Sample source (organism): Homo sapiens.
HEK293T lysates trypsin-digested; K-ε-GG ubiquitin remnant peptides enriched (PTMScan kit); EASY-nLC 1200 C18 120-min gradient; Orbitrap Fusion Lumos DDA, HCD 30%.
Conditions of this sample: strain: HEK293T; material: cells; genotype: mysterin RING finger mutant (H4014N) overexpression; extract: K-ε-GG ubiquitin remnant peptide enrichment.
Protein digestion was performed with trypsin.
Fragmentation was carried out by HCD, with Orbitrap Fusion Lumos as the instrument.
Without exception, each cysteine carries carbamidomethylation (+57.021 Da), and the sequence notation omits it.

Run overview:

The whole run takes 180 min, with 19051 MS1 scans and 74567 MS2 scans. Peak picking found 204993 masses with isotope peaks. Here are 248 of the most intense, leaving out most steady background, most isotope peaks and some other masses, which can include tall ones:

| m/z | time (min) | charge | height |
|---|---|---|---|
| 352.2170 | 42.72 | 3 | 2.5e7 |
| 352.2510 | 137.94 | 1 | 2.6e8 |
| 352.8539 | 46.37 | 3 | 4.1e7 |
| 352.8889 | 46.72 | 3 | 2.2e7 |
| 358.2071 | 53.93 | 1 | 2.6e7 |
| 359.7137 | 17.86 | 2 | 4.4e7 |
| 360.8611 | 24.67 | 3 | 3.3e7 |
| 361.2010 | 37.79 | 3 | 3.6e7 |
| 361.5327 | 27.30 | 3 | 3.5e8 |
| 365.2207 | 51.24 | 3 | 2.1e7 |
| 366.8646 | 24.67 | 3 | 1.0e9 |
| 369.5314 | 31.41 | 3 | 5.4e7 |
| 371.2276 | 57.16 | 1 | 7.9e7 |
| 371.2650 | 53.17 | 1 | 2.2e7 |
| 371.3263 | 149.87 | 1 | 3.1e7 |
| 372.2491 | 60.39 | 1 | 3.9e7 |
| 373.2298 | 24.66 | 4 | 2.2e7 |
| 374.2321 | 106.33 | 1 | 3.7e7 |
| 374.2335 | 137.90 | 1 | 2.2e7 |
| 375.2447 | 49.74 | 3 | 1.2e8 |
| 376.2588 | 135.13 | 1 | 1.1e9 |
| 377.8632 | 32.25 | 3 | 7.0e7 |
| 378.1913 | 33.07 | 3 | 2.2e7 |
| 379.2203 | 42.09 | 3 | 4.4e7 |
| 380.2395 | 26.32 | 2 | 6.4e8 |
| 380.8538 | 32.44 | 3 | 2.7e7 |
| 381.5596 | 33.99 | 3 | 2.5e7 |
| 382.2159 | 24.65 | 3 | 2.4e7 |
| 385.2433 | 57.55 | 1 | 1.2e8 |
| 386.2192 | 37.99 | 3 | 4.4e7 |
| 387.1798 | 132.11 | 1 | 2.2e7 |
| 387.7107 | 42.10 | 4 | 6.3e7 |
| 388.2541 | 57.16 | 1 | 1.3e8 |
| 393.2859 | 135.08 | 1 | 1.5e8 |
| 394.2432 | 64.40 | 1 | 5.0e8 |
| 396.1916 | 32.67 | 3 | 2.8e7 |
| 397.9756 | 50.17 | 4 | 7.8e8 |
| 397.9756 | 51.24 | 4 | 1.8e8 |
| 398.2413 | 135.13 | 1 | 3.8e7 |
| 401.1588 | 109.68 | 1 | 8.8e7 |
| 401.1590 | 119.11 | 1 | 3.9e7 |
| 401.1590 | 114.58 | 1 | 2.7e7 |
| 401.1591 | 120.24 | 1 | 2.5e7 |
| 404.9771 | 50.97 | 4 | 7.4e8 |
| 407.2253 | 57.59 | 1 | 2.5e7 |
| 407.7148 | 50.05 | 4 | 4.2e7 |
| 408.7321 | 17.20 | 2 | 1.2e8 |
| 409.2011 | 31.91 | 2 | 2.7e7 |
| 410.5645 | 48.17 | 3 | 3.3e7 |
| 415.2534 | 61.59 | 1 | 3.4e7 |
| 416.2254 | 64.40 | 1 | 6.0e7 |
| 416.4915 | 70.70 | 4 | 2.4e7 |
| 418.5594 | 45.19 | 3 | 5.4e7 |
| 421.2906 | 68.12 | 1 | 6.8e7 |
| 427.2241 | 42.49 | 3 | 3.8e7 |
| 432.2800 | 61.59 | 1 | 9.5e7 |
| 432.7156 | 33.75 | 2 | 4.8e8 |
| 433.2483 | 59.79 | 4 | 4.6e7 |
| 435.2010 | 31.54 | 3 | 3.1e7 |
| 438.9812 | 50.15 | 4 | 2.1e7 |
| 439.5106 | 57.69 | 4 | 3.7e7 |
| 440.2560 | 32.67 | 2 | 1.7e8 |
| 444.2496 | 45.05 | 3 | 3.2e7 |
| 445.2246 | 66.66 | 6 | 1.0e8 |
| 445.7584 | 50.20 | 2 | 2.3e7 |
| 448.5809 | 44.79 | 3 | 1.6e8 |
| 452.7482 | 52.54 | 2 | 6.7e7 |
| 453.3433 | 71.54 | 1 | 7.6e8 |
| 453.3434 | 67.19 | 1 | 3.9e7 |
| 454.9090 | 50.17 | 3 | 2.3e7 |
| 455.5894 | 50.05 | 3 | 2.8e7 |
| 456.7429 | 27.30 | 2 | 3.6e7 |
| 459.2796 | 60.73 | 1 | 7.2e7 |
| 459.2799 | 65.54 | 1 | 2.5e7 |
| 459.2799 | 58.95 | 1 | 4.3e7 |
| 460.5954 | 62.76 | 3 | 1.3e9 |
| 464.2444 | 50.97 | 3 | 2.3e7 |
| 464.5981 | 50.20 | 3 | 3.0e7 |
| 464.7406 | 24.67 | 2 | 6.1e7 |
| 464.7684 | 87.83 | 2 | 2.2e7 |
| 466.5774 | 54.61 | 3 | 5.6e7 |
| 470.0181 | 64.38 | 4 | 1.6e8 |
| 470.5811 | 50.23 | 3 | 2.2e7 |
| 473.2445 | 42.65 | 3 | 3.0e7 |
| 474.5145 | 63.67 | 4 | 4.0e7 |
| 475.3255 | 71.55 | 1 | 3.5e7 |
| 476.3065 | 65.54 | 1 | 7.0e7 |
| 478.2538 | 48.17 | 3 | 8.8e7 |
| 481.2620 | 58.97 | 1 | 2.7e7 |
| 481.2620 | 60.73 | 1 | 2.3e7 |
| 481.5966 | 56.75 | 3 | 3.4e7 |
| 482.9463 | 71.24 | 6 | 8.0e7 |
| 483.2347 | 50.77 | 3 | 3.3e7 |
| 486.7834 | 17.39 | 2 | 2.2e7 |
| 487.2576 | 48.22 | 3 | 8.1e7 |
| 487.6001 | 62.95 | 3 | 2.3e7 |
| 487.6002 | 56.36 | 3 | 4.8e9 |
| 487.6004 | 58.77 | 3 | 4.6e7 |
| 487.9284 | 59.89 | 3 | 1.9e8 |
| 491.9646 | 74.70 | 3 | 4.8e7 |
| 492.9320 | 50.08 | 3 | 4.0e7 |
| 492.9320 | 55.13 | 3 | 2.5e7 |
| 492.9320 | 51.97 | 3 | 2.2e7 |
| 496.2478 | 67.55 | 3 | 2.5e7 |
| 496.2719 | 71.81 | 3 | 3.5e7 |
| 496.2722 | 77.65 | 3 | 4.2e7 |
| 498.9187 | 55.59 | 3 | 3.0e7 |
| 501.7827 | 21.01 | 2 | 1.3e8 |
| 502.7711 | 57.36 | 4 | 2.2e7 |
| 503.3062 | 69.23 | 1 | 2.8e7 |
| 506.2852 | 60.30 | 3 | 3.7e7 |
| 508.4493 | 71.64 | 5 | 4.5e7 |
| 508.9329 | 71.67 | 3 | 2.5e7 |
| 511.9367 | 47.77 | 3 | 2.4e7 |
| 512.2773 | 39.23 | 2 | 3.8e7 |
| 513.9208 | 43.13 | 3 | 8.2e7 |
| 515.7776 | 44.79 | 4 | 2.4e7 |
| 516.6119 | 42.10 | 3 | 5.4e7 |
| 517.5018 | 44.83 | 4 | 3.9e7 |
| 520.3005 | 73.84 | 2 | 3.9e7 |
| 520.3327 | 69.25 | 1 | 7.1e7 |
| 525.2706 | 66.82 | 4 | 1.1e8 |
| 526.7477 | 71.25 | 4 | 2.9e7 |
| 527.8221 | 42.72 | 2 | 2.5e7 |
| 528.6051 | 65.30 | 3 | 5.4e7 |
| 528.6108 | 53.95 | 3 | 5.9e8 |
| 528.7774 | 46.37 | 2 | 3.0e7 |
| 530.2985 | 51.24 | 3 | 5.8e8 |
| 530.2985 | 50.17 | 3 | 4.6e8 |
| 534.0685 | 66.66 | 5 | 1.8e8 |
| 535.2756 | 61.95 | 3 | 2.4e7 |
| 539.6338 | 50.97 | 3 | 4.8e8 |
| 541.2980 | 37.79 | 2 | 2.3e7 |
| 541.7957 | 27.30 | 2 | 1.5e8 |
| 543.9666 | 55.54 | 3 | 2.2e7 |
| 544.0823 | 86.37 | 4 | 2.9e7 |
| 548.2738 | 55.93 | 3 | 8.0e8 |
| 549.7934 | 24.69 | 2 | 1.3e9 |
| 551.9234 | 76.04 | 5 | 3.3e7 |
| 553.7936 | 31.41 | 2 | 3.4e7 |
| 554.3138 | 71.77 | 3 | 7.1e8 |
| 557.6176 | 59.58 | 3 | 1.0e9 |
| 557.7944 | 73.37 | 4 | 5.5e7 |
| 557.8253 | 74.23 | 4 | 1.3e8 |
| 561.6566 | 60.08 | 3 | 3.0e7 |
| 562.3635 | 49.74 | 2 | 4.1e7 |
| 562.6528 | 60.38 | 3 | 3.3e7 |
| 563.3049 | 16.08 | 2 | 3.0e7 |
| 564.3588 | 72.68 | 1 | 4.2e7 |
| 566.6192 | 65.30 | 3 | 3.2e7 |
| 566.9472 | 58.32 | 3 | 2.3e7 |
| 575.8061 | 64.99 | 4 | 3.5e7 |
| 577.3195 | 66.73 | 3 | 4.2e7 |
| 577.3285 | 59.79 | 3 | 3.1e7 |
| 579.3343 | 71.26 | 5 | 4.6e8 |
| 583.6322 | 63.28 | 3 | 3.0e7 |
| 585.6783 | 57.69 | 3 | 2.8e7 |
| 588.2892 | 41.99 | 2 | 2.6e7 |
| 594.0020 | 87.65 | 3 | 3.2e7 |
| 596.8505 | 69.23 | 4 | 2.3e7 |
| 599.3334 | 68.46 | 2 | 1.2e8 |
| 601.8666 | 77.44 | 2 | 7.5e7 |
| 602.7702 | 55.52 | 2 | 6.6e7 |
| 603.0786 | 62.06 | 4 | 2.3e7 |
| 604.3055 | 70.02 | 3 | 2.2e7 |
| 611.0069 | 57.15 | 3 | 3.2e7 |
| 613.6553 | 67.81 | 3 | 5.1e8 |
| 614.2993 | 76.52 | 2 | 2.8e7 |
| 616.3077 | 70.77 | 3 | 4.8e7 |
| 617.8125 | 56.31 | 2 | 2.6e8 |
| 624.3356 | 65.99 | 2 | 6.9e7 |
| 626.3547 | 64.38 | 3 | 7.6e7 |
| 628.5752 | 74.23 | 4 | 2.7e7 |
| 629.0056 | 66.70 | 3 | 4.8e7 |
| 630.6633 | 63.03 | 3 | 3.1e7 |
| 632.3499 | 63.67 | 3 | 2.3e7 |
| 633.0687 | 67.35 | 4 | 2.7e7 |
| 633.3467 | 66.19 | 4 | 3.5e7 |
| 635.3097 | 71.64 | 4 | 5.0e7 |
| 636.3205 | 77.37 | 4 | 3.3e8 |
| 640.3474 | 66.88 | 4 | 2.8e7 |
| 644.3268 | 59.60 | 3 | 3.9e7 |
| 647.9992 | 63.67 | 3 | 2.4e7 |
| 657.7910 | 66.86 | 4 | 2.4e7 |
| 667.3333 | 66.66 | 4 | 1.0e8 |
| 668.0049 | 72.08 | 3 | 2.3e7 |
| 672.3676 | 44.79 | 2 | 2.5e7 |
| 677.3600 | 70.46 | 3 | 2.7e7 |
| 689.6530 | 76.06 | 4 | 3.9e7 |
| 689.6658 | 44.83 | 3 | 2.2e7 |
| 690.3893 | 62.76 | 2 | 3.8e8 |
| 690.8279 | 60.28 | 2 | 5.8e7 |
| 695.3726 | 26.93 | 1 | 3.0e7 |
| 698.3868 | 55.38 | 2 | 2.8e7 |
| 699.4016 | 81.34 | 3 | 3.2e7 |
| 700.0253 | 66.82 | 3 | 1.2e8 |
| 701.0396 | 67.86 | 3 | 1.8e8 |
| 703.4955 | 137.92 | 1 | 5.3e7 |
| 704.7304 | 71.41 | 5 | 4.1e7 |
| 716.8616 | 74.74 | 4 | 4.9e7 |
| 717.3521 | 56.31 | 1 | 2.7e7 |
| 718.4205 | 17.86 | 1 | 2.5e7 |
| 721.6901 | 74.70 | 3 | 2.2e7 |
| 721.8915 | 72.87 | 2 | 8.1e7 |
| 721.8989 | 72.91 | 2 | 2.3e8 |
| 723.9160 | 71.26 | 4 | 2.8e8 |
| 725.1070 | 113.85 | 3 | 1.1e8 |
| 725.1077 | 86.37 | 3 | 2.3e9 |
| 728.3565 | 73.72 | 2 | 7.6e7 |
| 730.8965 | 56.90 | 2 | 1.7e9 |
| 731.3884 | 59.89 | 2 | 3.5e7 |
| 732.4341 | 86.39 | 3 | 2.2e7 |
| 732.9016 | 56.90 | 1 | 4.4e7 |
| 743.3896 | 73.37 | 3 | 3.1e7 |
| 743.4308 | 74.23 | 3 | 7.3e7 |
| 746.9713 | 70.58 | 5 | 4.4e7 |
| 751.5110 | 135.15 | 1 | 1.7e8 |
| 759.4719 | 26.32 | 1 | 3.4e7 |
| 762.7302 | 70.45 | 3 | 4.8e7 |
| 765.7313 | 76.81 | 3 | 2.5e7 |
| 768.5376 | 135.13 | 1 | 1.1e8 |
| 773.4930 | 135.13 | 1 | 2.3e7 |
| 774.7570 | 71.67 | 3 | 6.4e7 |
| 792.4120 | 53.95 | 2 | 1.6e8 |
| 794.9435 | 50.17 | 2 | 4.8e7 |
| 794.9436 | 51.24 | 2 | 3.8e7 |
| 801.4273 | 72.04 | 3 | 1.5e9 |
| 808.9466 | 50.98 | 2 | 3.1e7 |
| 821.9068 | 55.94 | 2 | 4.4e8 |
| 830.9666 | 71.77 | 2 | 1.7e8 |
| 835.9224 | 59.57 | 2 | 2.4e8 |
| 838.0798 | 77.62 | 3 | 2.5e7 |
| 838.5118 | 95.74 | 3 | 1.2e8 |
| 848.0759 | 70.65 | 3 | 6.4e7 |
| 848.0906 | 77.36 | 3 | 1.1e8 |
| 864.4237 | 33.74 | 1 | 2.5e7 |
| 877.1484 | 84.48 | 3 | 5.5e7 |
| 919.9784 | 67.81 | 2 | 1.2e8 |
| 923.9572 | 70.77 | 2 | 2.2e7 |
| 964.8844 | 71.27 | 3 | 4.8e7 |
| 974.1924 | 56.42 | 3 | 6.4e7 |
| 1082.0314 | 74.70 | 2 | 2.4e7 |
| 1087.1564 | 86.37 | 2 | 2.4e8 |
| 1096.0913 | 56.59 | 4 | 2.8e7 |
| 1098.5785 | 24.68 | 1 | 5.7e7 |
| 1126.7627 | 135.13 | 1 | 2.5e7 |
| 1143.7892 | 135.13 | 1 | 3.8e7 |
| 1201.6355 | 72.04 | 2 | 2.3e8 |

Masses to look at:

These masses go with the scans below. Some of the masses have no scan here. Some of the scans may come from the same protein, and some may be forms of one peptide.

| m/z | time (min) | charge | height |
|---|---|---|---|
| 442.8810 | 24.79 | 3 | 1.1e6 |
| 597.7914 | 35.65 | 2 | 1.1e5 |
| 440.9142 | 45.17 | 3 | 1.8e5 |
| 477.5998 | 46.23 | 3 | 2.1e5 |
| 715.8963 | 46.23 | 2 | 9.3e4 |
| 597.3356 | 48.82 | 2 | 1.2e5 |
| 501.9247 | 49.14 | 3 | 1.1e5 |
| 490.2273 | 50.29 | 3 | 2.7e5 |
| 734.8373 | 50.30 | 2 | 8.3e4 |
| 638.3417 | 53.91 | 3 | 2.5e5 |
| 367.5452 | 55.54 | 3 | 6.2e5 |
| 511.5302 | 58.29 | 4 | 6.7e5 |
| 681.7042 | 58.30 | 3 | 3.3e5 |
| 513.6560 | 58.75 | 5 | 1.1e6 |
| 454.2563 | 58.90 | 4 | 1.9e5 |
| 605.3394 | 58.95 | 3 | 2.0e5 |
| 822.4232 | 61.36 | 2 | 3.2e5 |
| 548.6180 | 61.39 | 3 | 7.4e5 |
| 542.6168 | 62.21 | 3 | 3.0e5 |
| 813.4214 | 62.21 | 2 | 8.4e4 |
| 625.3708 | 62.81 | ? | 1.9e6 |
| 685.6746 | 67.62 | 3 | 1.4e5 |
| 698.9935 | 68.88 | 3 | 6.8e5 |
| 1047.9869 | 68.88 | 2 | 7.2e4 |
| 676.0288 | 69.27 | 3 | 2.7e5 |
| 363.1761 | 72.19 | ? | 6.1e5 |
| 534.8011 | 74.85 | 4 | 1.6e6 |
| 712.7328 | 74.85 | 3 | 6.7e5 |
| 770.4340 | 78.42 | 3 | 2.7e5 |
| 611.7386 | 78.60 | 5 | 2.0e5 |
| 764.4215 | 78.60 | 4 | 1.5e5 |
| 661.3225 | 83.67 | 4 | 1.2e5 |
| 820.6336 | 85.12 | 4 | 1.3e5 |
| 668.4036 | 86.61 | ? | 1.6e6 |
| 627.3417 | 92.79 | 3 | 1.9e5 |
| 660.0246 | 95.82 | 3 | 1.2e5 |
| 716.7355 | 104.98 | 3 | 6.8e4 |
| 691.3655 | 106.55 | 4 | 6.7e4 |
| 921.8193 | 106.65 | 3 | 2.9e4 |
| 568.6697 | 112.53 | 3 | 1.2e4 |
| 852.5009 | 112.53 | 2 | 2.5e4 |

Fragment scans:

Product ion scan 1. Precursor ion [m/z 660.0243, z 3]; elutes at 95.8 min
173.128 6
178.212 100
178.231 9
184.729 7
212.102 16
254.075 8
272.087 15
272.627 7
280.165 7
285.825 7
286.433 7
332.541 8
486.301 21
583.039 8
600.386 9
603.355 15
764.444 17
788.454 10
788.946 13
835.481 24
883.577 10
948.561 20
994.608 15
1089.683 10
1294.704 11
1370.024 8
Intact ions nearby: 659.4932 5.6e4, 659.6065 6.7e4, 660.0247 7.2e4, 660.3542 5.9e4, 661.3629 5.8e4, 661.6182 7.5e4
Marked peaks:
- 764.444: y5+
- 835.481: y6+ +A
- 948.561: y7+ +L
- 1294.704: y11+
- 788.454: y14++ +PAL
- 272.087: b3-H2O+
What it could be: {"DSSLPALTSSALAFLK(+114.04)SR": "strong"}

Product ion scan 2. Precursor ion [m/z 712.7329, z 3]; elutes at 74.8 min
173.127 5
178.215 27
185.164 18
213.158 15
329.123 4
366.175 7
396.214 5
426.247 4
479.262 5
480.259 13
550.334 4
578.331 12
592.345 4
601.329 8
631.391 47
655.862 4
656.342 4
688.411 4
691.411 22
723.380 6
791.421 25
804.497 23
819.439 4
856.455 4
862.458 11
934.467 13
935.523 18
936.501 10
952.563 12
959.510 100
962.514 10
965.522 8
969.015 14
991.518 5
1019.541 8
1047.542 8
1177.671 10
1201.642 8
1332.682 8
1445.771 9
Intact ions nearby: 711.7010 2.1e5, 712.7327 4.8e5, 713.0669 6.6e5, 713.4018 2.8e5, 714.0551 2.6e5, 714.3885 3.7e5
Marked peaks:
- 631.391: y5+
- 791.421: y6+ +C
- 396.214: y6++
- 862.458: y7+ +A
- 959.510: y8+ +P
- 480.259: y8++
- 1201.642: y9+ +K(+114.04)
- 601.329: y9++
- 1332.682: y10+ +M
- 1445.771: y11+ +I
- 962.514: y15++
- 213.158: b2+ +IV
- 578.331: b5+ +VEH
- 691.411: b6+ +I
- 804.497: b7+ +I
- 1177.671: b9+ +MK(+114.04)
- 185.164: a2+
- 550.334: a5+
- 366.175: int(VEH)
- 479.262: int(VEHI)
What it could be: {"IVVEHIIMK(+114.04)PACPLFVR": "very strong"}

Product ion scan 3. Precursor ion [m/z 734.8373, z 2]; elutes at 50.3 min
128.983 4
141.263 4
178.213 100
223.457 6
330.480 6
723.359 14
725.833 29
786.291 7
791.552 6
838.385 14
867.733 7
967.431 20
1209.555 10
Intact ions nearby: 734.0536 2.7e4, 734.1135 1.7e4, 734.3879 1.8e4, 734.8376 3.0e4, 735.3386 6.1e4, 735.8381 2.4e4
Marked peaks:
- 723.359: y6+
- 838.385: y7+ +D
- 967.431: y8+ +E
- 1209.555: y9+ +K(+114.04)
- 725.833: prec-H2O++
What it could be: {"QMK(+114.04)EDGACLFR": "strong"}

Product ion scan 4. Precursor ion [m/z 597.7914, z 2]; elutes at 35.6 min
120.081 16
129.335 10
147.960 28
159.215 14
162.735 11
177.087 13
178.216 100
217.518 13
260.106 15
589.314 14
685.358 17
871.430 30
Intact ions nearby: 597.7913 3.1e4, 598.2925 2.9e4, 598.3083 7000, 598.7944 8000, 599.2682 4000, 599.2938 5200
Marked peaks:
- 177.087: y2+ +AS
- 871.430: b8+
- 120.081: Imm-F
What it could be: {"GKEDAGK(+114.04)AFAS": "weak", "GK(+114.04)EDAGKAFAS": "very weak"}

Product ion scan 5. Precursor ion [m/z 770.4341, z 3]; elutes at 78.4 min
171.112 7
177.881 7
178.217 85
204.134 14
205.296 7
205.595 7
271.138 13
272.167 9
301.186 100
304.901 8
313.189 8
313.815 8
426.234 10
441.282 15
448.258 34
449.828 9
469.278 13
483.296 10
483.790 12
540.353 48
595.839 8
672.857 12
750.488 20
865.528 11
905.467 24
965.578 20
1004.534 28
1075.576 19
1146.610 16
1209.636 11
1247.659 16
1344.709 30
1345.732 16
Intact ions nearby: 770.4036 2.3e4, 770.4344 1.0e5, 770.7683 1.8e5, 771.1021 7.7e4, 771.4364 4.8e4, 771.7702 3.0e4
Marked peaks:
- 204.134: y2+ +GK
- 301.186: y3+ +P
- 448.258: y4+ +F
- 905.467: y8+
- 1004.534: y9+ +V
- 1075.576: y10+ +A
- 1146.610: y11+ +A
- 1247.659: y12+ +T
- 1344.709: y13+ +P
- 672.857: y13++
- 441.282: b3+ +VK(+114.04)V
- 540.353: b4+ +V
- 750.488: b6+ +PI
- 965.578: b8+ +NT
- 483.296: b8++
- 171.112: int(AV)
- 426.234: int(PINT)
What it could be: {"VK(+114.04)VVPINTPTAAVDQTLFPGK": "very strong"}

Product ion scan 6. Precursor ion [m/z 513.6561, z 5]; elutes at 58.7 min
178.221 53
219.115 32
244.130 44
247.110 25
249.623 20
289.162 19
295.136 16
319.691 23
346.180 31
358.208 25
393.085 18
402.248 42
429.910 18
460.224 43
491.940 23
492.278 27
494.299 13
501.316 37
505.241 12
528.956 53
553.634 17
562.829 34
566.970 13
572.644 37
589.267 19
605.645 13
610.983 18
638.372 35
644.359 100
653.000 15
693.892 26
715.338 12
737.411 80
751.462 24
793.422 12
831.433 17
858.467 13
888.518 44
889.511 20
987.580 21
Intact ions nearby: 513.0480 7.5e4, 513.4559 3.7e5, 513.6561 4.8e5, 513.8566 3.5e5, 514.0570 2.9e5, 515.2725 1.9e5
Marked peaks: no ion series assigned
What it could be: no peptide assigned

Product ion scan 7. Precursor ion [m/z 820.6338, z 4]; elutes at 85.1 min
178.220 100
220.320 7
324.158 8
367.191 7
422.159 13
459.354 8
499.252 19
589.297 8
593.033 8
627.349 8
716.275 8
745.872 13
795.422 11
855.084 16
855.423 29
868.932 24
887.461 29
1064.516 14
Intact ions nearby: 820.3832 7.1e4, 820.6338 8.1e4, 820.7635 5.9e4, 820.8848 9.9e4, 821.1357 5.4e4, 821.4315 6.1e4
Marked peaks:
- 745.872: y11++
- 868.932: y13++ +FV
- 855.084: y21+++
- 422.159: b3+ +YEE
- 855.423: y21+++ 13C
What it could be: {"YEEMYPPEIGDFAFVTDNTYTK(+114.04)HQIR as its M+1 isotope": "weak"}

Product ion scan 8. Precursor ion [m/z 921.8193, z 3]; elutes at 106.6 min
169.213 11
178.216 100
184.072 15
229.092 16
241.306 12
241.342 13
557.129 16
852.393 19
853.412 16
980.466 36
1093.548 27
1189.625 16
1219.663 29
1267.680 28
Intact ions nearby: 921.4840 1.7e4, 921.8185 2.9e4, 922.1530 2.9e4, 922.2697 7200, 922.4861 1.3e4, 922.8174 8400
Marked peaks:
- 852.393: y7+
- 980.466: y8+ +Q
- 1093.548: y9+ +I
- 1267.680: y21++
- 229.092: b2+ +NN
What it could be: {"NNPPTIVHDK(+114.04)VLNLIQSWADAFR as its M+1 isotope": "weak"}

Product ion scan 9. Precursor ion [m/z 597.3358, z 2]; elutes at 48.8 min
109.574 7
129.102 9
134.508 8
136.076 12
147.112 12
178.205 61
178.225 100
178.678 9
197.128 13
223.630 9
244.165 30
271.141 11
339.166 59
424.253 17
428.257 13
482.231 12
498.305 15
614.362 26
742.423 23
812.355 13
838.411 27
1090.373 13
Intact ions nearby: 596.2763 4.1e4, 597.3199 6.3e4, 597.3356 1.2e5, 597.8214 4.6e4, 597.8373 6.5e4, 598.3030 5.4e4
Marked peaks:
- 147.112: y1+ +K
- 244.165: y2+ +P
- 614.362: y4+ +K(+114.04)Q
- 742.423: y5+ +Q
- 428.257: y6++ +L
- 339.166: b3+ +(-17.03)-QIN
- 129.102: y1-H2O+
- 197.128: a2+
What it could be: {"(-17.03)-QINLQK(+114.04)QPK": "very strong"}

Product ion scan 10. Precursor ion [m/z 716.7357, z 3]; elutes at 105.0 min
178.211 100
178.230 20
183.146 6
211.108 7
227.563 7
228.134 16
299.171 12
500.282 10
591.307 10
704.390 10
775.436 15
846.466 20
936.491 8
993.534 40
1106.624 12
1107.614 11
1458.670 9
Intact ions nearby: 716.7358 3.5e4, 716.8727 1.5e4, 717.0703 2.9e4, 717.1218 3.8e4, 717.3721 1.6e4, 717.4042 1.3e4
Marked peaks:
- 591.307: y4+
- 704.390: y5+ +L
- 775.436: y6+ +A
- 846.466: y7+ +A
- 993.534: y8+ +F
- 1106.624: y9+ +I
- 228.134: b2+ +VQ
- 299.171: b3+ +A
- 211.108: b2-NH3+
What it could be: {"VQALTTDISLIFAALK(+114.04)DSK": "strong"}

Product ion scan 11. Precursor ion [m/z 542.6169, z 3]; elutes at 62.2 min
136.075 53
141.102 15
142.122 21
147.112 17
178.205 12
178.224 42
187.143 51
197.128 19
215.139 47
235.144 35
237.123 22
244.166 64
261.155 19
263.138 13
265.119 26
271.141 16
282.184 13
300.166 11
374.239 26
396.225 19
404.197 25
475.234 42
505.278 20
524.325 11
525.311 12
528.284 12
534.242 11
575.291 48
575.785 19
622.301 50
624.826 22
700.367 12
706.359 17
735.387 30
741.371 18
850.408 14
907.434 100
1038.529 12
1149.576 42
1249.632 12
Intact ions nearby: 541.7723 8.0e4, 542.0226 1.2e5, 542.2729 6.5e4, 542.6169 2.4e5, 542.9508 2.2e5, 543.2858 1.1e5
Marked peaks:
- 147.112: y1+ +K
- 244.166: y2+ +P
- 404.197: y3+ +C
- 475.234: y4+ +A
- 622.301: y5+ +F
- 735.387: y6+ +L
- 850.408: y7+ +D
- 907.434: y8+ +G
- 1149.576: y9+ +K(+114.04)
- 575.291: y9++
- 624.826: y10++ +V
- 706.359: y11++ +Y
- 215.139: b2+ +IT
- 197.128: b2-H2O+
- 187.143: a2+
- 235.144: int(YV-CO)
- 237.123: int(TY-CO)
- 263.138: int(YV)
- 265.119: int(TY)
- 300.166: int(K(+114.04)G)
- 505.278: int(YVK(+114.04))
- 136.075: Imm-Y
What it could be: {"ITYVK(+114.04)GDLFACPK": "very strong"}

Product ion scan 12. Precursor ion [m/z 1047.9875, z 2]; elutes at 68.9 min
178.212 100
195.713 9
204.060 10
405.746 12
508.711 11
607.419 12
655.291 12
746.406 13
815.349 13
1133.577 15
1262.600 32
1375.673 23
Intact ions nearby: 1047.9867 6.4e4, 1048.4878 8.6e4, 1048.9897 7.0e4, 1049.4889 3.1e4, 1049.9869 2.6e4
Marked peaks:
- 746.406: y5+
- 1133.577: y8+ +QQM
- 1262.600: y9+ +E
- 1375.673: y10+ +I
- 815.349: b7-H2O+
What it could be: {"TSEESWIEQQMLEDK(+114.04)K": "strong"}

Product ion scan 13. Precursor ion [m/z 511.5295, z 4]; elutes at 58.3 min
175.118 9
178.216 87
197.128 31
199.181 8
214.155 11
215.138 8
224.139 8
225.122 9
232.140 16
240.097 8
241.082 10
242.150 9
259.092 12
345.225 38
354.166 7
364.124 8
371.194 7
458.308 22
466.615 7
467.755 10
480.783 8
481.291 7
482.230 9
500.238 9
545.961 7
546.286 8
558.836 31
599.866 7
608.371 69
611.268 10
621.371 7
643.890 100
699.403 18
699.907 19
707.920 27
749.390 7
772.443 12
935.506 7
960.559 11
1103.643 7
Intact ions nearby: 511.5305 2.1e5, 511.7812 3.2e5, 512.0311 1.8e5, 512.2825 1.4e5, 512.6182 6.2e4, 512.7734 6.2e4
Marked peaks:
- 175.118: y1+ +R
- 232.140: y2+ +G
- 345.225: y3+ +L
- 458.308: y4+ +L
- 621.371: y5+ +Y
- 960.559: y7+ +PK(+114.04)
- 480.783: y7++
- 558.836: y8++ +R
- 608.371: y9++ +V
- 643.890: y10++ +A
- 707.920: y11++ +Q
- 772.443: y12++ +E
- 242.150: b2+ +QL
- 371.194: b3+ +E
- 500.238: b4+ +E
- 599.866: y9-NH3++
- 699.403: y11-NH3++
- 224.139: b2-H2O+
- 225.122: b2-NH3+
- 354.166: b3-NH3+
- 482.230: b4-H2O+
- 611.268: b5-H2O+
- 214.155: a2+
- 241.082: int(EE-H2O)
- 259.092: int(EE)
- 699.907: y11-NH3++ 13C
What it could be: {"QLEEEQAVRPK(+114.04)YLLGR": "very strong"}

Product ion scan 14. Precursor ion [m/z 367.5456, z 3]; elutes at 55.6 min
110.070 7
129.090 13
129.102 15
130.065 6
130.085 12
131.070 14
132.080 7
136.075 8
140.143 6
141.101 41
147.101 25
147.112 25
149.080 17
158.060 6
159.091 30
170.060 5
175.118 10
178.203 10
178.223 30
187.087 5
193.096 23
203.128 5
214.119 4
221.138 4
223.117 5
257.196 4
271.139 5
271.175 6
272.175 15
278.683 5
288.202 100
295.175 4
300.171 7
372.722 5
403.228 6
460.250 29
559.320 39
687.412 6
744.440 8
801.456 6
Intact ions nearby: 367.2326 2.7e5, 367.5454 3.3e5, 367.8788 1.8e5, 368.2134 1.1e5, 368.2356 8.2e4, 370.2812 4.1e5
Marked peaks:
- 175.118: y1+ +R
- 288.202: y2+ +L
- 403.228: y3+ +D
- 460.250: y4+ +G
- 559.320: y5+ +V
- 801.456: y6+ +K(+114.04)
- 300.171: b2+ +IW
- 271.175: y2-NH3+
- 272.175: a2+
- 159.091: Imm-W
What it could be: {"IWK(+114.04)VGDLR": "very strong"}

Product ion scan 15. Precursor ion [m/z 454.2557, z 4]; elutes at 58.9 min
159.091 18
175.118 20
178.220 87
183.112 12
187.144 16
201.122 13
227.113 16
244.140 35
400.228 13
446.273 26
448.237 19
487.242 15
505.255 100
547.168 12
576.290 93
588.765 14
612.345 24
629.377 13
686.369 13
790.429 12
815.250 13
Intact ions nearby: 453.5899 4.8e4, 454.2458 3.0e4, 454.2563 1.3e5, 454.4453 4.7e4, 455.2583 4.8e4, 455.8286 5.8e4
Marked peaks:
- 175.118: y1+ +R
- 448.237: y3+ +SW
- 505.255: y4+ +G
- 576.290: y5+ +A
- 790.429: y7+ +TL
- 244.140: b2+ +SR
- 612.345: b6+
- 487.242: y4-H2O+
- 227.113: b2-NH3+
- 183.112: int(VT-H2O)
- 201.122: int(VT)
- 159.091: Imm-W
What it could be: {"SRPGTLK(+114.04)AVTLAGSWR": "strong"}

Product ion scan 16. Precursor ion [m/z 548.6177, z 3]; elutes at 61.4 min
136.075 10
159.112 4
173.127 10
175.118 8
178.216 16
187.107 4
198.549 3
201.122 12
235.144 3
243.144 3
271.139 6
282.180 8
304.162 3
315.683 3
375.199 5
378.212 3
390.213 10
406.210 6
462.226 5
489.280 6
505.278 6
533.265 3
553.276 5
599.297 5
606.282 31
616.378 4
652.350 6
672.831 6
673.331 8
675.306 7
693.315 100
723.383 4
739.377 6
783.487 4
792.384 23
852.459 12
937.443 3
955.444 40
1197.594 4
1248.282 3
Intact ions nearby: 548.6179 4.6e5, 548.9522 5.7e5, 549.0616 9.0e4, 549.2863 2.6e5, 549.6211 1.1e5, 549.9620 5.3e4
Marked peaks:
- 175.118: y1+ +R
- 304.162: y2+ +E
- 375.199: y3+ +A
- 462.226: y4+ +S
- 606.282: y6+ +GS
- 693.315: y7+ +S
- 792.384: y8+ +V
- 955.444: y9+ +Y
- 1197.594: y10+ +K(+114.04)
- 599.297: y10++
- 672.831: y11++ +F
- 201.122: b2+ +IS
- 852.459: b6+
- 675.306: y7-H2O+
- 937.443: y9-H2O+
- 282.180: b3-H2O+
- 173.127: a2+
- 159.112: int(SV-CO)
- 187.107: int(SV)
- 378.212: int(K(+114.04)Y-CO)
- 390.213: int(FK(+114.04))
- 406.210: int(K(+114.04)Y)
- 489.280: int(VFK(+114.04))
- 505.278: int(K(+114.04)YV)
- 553.276: int(FK(+114.04)Y)
- 136.075: Imm-Y
- 673.331: y11++ 13C
What it could be: {"ISVFK(+114.04)YVSGSSAER": "very strong"}

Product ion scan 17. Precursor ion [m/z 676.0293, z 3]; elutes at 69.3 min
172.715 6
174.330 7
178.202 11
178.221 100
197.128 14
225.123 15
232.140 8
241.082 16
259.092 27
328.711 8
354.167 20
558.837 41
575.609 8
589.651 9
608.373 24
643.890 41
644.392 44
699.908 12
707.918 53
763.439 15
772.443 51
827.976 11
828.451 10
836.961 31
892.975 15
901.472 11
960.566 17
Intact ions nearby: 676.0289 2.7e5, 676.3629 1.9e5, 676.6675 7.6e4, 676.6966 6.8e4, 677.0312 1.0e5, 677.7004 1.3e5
Relative to scan 13, this peptide measures about 17.02 Da lighter. The peaks in common include that scan's y2+, y7+, y8++, y9++, y10++, y11++ and y12++. Moved by the same mass: that scan's b2+ to 225.123, b3+ to 354.167.
Marked peaks:
- 232.140: y2+ +GR
- 960.566: y7+
- 558.837: y8++ +R
- 608.373: y9++ +V
- 643.890: y10++ +A
- 707.918: y11++ +Q
- 772.443: y12++ +E
- 836.961: y13++ +E
- 901.472: y14++ +E
- 225.123: b2+ +(-17.03)-QL
- 354.167: b3+ +E
- 763.439: y12-H2O++
- 828.451: y13-NH3++
- 892.975: y14-NH3++
- 197.128: a2+
- 241.082: int(EE-H2O)
- 259.092: int(EE)
- 644.392: y10++ 13C
What it could be: {"(-17.03)-QLEEEQAVRPK(+114.04)YLLGR": "very strong"}

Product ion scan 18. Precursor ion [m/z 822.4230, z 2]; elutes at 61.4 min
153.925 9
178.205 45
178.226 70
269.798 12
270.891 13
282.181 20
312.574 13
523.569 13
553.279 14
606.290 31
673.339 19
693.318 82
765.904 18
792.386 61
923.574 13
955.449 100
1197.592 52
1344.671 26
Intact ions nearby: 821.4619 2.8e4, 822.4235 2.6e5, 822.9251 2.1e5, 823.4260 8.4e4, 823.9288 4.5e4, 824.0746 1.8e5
Same neutral mass as scan 16, in a different charge state and at about the same time. Shared peaks include scan 16's y6+, y7+, y8+, y9+ and y10+.
Marked peaks:
- 606.290: y6+
- 693.318: y7+ +S
- 792.386: y8+ +V
- 955.449: y9+ +Y
- 1197.592: y10+ +K(+114.04)
- 1344.671: y11+ +F
- 282.181: b3-H2O+
- 553.279: int(FK(+114.04)Y)
What it could be: {"ISVFK(+114.04)YVSGSSAER": "strong"}

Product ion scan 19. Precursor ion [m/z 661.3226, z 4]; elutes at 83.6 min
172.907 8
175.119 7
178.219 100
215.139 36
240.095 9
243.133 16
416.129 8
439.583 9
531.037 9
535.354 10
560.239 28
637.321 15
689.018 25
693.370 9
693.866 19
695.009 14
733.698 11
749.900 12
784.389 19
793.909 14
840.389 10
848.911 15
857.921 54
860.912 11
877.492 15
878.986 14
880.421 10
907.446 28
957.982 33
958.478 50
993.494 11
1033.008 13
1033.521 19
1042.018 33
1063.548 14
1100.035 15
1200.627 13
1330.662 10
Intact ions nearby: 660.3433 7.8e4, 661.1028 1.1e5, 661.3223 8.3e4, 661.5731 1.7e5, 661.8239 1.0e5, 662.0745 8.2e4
Marked peaks:
- 175.119: y1+ +R
- 877.492: y6+
- 1063.548: y7+ +W
- 1200.627: y8+ +H
- 857.921: y12++
- 907.446: y13++ +V
- 957.982: y14++ +T
- 993.494: y15++ +A
- 1042.018: y16++ +P
- 695.009: y16+++
- 243.133: b2+ +IE
- 560.239: b5+ +AMD
- 784.389: y11-H2O++
- 848.911: y12-H2O++
- 1033.008: y16-H2O++
- 1033.521: y16-NH3++
- 215.139: a2+
- 958.478: y14++ 13C
What it could be: {"IEAMDPATVEQQEHWFEK(+114.04)ALR": "very strong"}

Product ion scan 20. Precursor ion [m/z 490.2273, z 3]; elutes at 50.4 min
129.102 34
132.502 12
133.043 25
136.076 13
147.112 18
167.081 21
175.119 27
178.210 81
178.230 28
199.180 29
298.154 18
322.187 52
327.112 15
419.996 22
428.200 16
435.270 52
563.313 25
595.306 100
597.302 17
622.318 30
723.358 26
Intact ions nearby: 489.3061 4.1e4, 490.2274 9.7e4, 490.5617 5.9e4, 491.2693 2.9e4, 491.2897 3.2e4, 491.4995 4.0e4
Marked peaks:
- 175.119: y1+ +R
- 322.187: y2+ +F
- 435.270: y3+ +L
- 595.306: y4+ +C
- 298.154: y4++
- 723.358: y6+ +GA
- 133.043: Imm-C(cam)
What it could be: {"QMK(+114.04)EDGACLFR": "very strong"}

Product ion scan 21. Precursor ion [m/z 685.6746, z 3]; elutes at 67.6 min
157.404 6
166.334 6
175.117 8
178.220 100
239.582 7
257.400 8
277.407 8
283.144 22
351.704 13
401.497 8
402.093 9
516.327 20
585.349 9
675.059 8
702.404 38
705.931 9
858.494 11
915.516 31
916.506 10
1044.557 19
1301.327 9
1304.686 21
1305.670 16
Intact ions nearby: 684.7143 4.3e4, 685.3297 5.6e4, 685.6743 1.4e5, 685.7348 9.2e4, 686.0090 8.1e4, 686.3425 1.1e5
Marked peaks:
- 175.117: y1+ +R
- 516.327: y3+ +K(+114.04)V
- 702.404: y4+ +W
- 351.704: y4++
- 858.494: y6+ +GV
- 915.516: y7+ +G
- 1044.557: y8+ +E
- 1304.686: y10+ +PY
- 283.144: a2+
What it could be: {"FYGPQGTPYEGGVWK(+114.04)VR": "strong"}

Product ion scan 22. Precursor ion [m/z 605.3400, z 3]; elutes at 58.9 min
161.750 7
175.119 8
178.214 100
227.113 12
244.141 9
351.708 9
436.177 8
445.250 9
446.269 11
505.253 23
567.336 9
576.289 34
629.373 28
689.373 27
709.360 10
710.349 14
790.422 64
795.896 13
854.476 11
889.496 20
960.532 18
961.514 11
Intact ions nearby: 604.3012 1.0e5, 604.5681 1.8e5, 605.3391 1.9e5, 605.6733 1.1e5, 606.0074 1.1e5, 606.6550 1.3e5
Same neutral mass as scan 15, in a different charge state and at about the same time. Shared peaks include that scan's b2+, y1+, y4+, y5+ and y7+.
Marked peaks:
- 175.119: y1+ +R
- 505.253: y4+ +GSW
- 576.289: y5+ +A
- 689.373: y6+ +L
- 790.422: y7+ +T
- 889.496: y8+ +V
- 445.250: y8++
- 960.532: y9+ +A
- 244.141: b2+ +SR
- 227.113: b2-NH3+
What it could be: {"SRPGTLK(+114.04)AVTLAGSWR": "very strong"}

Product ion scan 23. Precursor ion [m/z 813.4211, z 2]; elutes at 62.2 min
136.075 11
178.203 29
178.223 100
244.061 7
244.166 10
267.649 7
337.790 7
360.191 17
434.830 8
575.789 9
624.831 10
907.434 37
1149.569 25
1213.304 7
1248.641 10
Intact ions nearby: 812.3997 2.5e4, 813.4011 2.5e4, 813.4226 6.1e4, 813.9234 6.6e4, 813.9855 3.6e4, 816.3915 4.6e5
Same neutral mass as scan 11, at another charge and at about the same time. Recurring here: that scan's y2+, y8+ and y9+.
Marked peaks:
- 244.166: y2+ +PK
- 907.434: y8+
- 1149.569: y9+ +K(+114.04)
- 1248.641: y10+ +V
- 360.191: b3-H2O+
- 136.075: Imm-Y
What it could be: {"ITYVK(+114.04)GDLFACPK": "strong"}

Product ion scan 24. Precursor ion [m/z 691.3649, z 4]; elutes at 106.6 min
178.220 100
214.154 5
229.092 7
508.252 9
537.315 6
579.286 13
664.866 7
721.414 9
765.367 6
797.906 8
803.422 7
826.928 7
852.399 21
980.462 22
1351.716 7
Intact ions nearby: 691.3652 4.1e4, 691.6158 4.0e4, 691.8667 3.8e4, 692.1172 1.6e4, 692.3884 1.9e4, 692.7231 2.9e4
Marked peaks:
- 508.252: y4+
- 579.286: y5+ +A
- 765.367: y6+ +W
- 852.399: y7+ +S
- 980.462: y8+ +Q
- 229.092: b2+ +NN
- 826.928: b14-NH3++
What it could be: {"NNPPTIVHDK(+114.04)VLNLIQSWADAFR": "strong"}

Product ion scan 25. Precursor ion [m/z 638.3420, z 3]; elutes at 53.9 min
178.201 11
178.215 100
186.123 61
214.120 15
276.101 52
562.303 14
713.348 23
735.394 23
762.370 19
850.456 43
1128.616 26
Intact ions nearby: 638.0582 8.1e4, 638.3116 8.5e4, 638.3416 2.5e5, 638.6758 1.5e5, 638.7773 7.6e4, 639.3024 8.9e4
Marked peaks:
- 1128.616: y9+
- 735.394: y12++ +VNQ
- 850.456: y14++ +VM
- 214.120: b2+ +NV
- 186.123: a2+
What it could be: {"NVVMVNQGLTK(+114.04)HMTVK": "weak"}

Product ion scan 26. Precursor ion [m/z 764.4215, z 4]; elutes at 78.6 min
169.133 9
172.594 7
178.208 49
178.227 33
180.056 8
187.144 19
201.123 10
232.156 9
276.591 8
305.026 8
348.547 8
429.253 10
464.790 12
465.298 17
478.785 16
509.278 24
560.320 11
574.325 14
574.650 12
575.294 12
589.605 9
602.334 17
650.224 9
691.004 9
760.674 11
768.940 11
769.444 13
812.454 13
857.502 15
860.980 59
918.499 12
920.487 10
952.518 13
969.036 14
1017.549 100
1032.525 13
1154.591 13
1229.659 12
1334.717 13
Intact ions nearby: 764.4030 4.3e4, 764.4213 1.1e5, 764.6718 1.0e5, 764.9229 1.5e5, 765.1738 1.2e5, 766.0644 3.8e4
Marked peaks:
- 920.487: y8+
- 1017.549: y9+ +P
- 509.278: y9++
- 1154.591: y10+ +H
- 768.940: y14++
- 812.454: y15++ +S
- 860.980: y16++ +P
- 574.325: y16+++
- 201.123: b2+ +LS
- 857.502: b8+
- 429.253: b8++
- 478.785: b9++ +V
- 560.320: b10++ +Y
- 1334.717: b12+ +TN
- 769.444: y14++ 13C
What it could be: {"LSVLHIHGVYTNPSGIVLHPAGYQNVLR": "strong"}

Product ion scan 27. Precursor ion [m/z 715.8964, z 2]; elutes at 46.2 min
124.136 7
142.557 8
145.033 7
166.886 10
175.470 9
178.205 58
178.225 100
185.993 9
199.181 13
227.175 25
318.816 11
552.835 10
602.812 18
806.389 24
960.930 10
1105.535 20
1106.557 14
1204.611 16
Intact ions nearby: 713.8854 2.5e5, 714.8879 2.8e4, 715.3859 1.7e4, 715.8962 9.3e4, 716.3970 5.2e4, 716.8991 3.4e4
Marked peaks:
- 806.389: y8+
- 1105.535: y10+ +GK(+114.04)
- 1204.611: y11+ +V
- 602.812: y11++
- 227.175: b2+ +LL
- 199.181: a2+
What it could be: {"LLVGK(+114.04)SASVDAEK": "strong"}

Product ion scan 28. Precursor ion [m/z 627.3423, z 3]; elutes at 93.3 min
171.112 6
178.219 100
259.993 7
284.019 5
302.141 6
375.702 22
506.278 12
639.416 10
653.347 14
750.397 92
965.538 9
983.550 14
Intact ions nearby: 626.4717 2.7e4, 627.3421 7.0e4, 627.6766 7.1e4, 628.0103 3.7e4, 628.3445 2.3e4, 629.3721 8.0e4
Marked peaks:
- 506.278: y4+
- 653.347: y5+ +F
- 750.397: y6+ +P
- 375.702: y6++
- 171.112: b2+ +VA
- 639.416: b5+ +LK(+114.04)L
- 983.550: b8+ +DQT
- 965.538: b8-H2O+
What it could be: {"VALK(+114.04)LDQTFPFSLMR": "strong"}

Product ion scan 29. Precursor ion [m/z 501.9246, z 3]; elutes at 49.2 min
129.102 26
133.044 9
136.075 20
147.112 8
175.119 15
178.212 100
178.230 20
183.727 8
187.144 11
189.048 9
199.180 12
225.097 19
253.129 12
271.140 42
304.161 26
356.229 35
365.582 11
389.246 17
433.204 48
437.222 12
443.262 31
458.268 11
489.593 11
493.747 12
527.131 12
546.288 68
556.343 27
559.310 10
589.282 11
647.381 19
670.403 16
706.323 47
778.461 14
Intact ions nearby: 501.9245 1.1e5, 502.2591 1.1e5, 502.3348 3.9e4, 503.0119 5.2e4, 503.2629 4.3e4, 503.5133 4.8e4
Marked peaks:
- 175.119: y1+ +R
- 304.161: y2+ +E
- 433.204: y3+ +E
- 546.288: y4+ +I
- 706.323: y5+ +C
- 443.262: b3+ +K(+114.04)SL
- 556.343: b4+ +L
- 133.044: Imm-C(cam)
What it could be: {"K(+114.04)SLLNQCIEER": "very strong"}

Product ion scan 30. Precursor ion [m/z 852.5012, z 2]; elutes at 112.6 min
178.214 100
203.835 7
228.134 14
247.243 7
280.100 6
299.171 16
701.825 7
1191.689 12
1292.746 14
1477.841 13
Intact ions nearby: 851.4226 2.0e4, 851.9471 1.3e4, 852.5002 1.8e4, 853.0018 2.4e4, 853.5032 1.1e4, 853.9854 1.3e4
Marked peaks:
- 1191.689: y11+
- 1292.746: y12+ +T
- 228.134: b2+ +VQ
- 299.171: b3+ +A
What it could be: {"VQALTTDISLIFAALK": "strong"}

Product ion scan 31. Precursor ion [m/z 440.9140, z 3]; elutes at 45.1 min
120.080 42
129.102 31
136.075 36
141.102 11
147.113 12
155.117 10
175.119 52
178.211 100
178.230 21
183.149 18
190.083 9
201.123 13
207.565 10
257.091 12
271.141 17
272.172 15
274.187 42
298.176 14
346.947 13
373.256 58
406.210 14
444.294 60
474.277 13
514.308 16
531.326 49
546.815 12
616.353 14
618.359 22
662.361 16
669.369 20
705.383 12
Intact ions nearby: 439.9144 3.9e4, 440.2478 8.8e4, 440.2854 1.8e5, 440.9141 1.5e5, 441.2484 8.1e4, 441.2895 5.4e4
Marked peaks:
- 175.119: y1+ +R
- 274.187: y2+ +V
- 373.256: y3+ +V
- 444.294: y4+ +A
- 531.326: y5+ +S
- 618.359: y6+ +S
- 705.383: y7+ +S
- 406.210: b2+ +YK(+114.04)
- 616.353: b4+ +PL
- 201.123: int(LS)
- 298.176: int(PLS)
- 136.075: Imm-Y
What it could be: {"YK(+114.04)PLSSSAVVR": "very strong"}

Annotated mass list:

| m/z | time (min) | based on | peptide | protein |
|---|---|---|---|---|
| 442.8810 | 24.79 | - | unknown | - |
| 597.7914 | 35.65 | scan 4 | GKEDAGK(+114.04)AFAS (uncertain) | RER1, if the peptide is right |
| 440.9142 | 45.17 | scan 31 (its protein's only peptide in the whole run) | YK(+114.04)PLSSSAVVR | LRATD2 (rests on one peptide) |
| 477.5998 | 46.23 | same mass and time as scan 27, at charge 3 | LLVGK(+114.04)SASVDAEK | CUL4B (or a close relative) |
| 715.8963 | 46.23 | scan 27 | LLVGK(+114.04)SASVDAEK | CUL4B (or a close relative) |
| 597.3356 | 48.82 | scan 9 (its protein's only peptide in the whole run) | (-17.03)-QINLQK(+114.04)QPK | PAK2 (rests on one peptide) |
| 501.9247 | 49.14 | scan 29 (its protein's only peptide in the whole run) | K(+114.04)SLLNQCIEER | TOE1 (rests on one peptide) |
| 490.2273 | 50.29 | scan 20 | QMK(+114.04)EDGACLFR | OTUD5 |
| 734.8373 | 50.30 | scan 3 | QMK(+114.04)EDGACLFR | OTUD5 |
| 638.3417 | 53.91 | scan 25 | NVVMVNQGLTK(+114.04)HMTVK (uncertain) | CCNB1, if the peptide is right |
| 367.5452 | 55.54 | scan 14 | IWK(+114.04)VGDLR | WDR6 |
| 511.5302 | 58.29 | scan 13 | QLEEEQAVRPK(+114.04)YLLGR | CCNB1 |
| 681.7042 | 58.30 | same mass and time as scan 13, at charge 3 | QLEEEQAVRPK(+114.04)YLLGR | CCNB1 |
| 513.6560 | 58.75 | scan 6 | unknown | - |
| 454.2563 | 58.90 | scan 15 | SRPGTLK(+114.04)AVTLAGSWR | WDR6 |
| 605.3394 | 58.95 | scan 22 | SRPGTLK(+114.04)AVTLAGSWR | WDR6 |
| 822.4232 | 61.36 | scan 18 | ISVFK(+114.04)YVSGSSAER | RHBDD2 |
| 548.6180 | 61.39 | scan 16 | ISVFK(+114.04)YVSGSSAER | RHBDD2 |
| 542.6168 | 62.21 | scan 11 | ITYVK(+114.04)GDLFACPK | OARD1 |
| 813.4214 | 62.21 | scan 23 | ITYVK(+114.04)GDLFACPK | OARD1 |
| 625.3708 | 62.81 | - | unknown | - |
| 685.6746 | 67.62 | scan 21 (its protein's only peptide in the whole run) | FYGPQGTPYEGGVWK(+114.04)VR | UBE2H (rests on one peptide) |
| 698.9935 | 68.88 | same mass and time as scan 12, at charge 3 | TSEESWIEQQMLEDK(+114.04)K | OTUD5 |
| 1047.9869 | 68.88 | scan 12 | TSEESWIEQQMLEDK(+114.04)K | OTUD5 |
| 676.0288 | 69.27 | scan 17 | (-17.03)-QLEEEQAVRPK(+114.04)YLLGR | CCNB1 |
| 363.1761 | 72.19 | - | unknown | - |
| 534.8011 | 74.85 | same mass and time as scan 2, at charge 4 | IVVEHIIMK(+114.04)PACPLFVR | TMEM33 |
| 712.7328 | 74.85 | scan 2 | IVVEHIIMK(+114.04)PACPLFVR | TMEM33 |
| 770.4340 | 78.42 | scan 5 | VK(+114.04)VVPINTPTAAVDQTLFPGK | WDR6 |
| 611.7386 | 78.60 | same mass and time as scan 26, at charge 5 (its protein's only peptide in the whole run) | LSVLHIHGVYTNPSGIVLHPAGYQNVLR | FAM118B (rests on one peptide) |
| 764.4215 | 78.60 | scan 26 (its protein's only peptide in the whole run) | LSVLHIHGVYTNPSGIVLHPAGYQNVLR | FAM118B (rests on one peptide) |
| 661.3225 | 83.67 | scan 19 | IEAMDPATVEQQEHWFEK(+114.04)ALR | OTUD5 |
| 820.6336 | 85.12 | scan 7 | YEEMYPPEIGDFAFVTDNTYTK(+114.04)HQIR as its M+1 isotope (uncertain) | CCNB1, if the peptide is right |
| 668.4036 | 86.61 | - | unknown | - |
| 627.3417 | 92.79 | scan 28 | VALK(+114.04)LDQTFPFSLMR | RHBDD2 |
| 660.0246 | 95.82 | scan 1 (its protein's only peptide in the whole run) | DSSLPALTSSALAFLK(+114.04)SR | ZFYVE26 (rests on one peptide) |
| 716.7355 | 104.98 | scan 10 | VQALTTDISLIFAALK(+114.04)DSK | LARP1 |
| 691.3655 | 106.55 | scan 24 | NNPPTIVHDK(+114.04)VLNLIQSWADAFR | TOM1 |
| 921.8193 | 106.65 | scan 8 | NNPPTIVHDK(+114.04)VLNLIQSWADAFR as its M+1 isotope (uncertain) | TOM1, if the peptide is right |
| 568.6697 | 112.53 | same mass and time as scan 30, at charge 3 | VQALTTDISLIFAALK | LARP1 |
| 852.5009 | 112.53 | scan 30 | VQALTTDISLIFAALK | LARP1 |

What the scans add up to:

- Scans 3, 12, 19 and 20: 3 peptides of OTU domain-containing protein 5 (OTUD5, Q96G74). These scans cover residues 188-208, 217-227 and 371-386 of its 571 residues.
- Scans 5, 14, 15 and 22: 3 peptides of tRNA (34-2'-O)-methyltransferase regulator WDR6 (WDR6, Q9NNW5). These scans cover residues 235-242, 346-361 and 417-437 of its 1121 residues.
- Scans 10 and 30: 2 peptides of La-related protein 1 (LARP1, Q6PKG0). These scans cover residues 447-465 of its 1096 residues.
- Scans 16, 18 and 28: 2 peptides of Rhomboid domain-containing protein 2 (RHBDD2, Q6NTF9). These scans cover residues 210-224 and 226-239 of its 364 residues.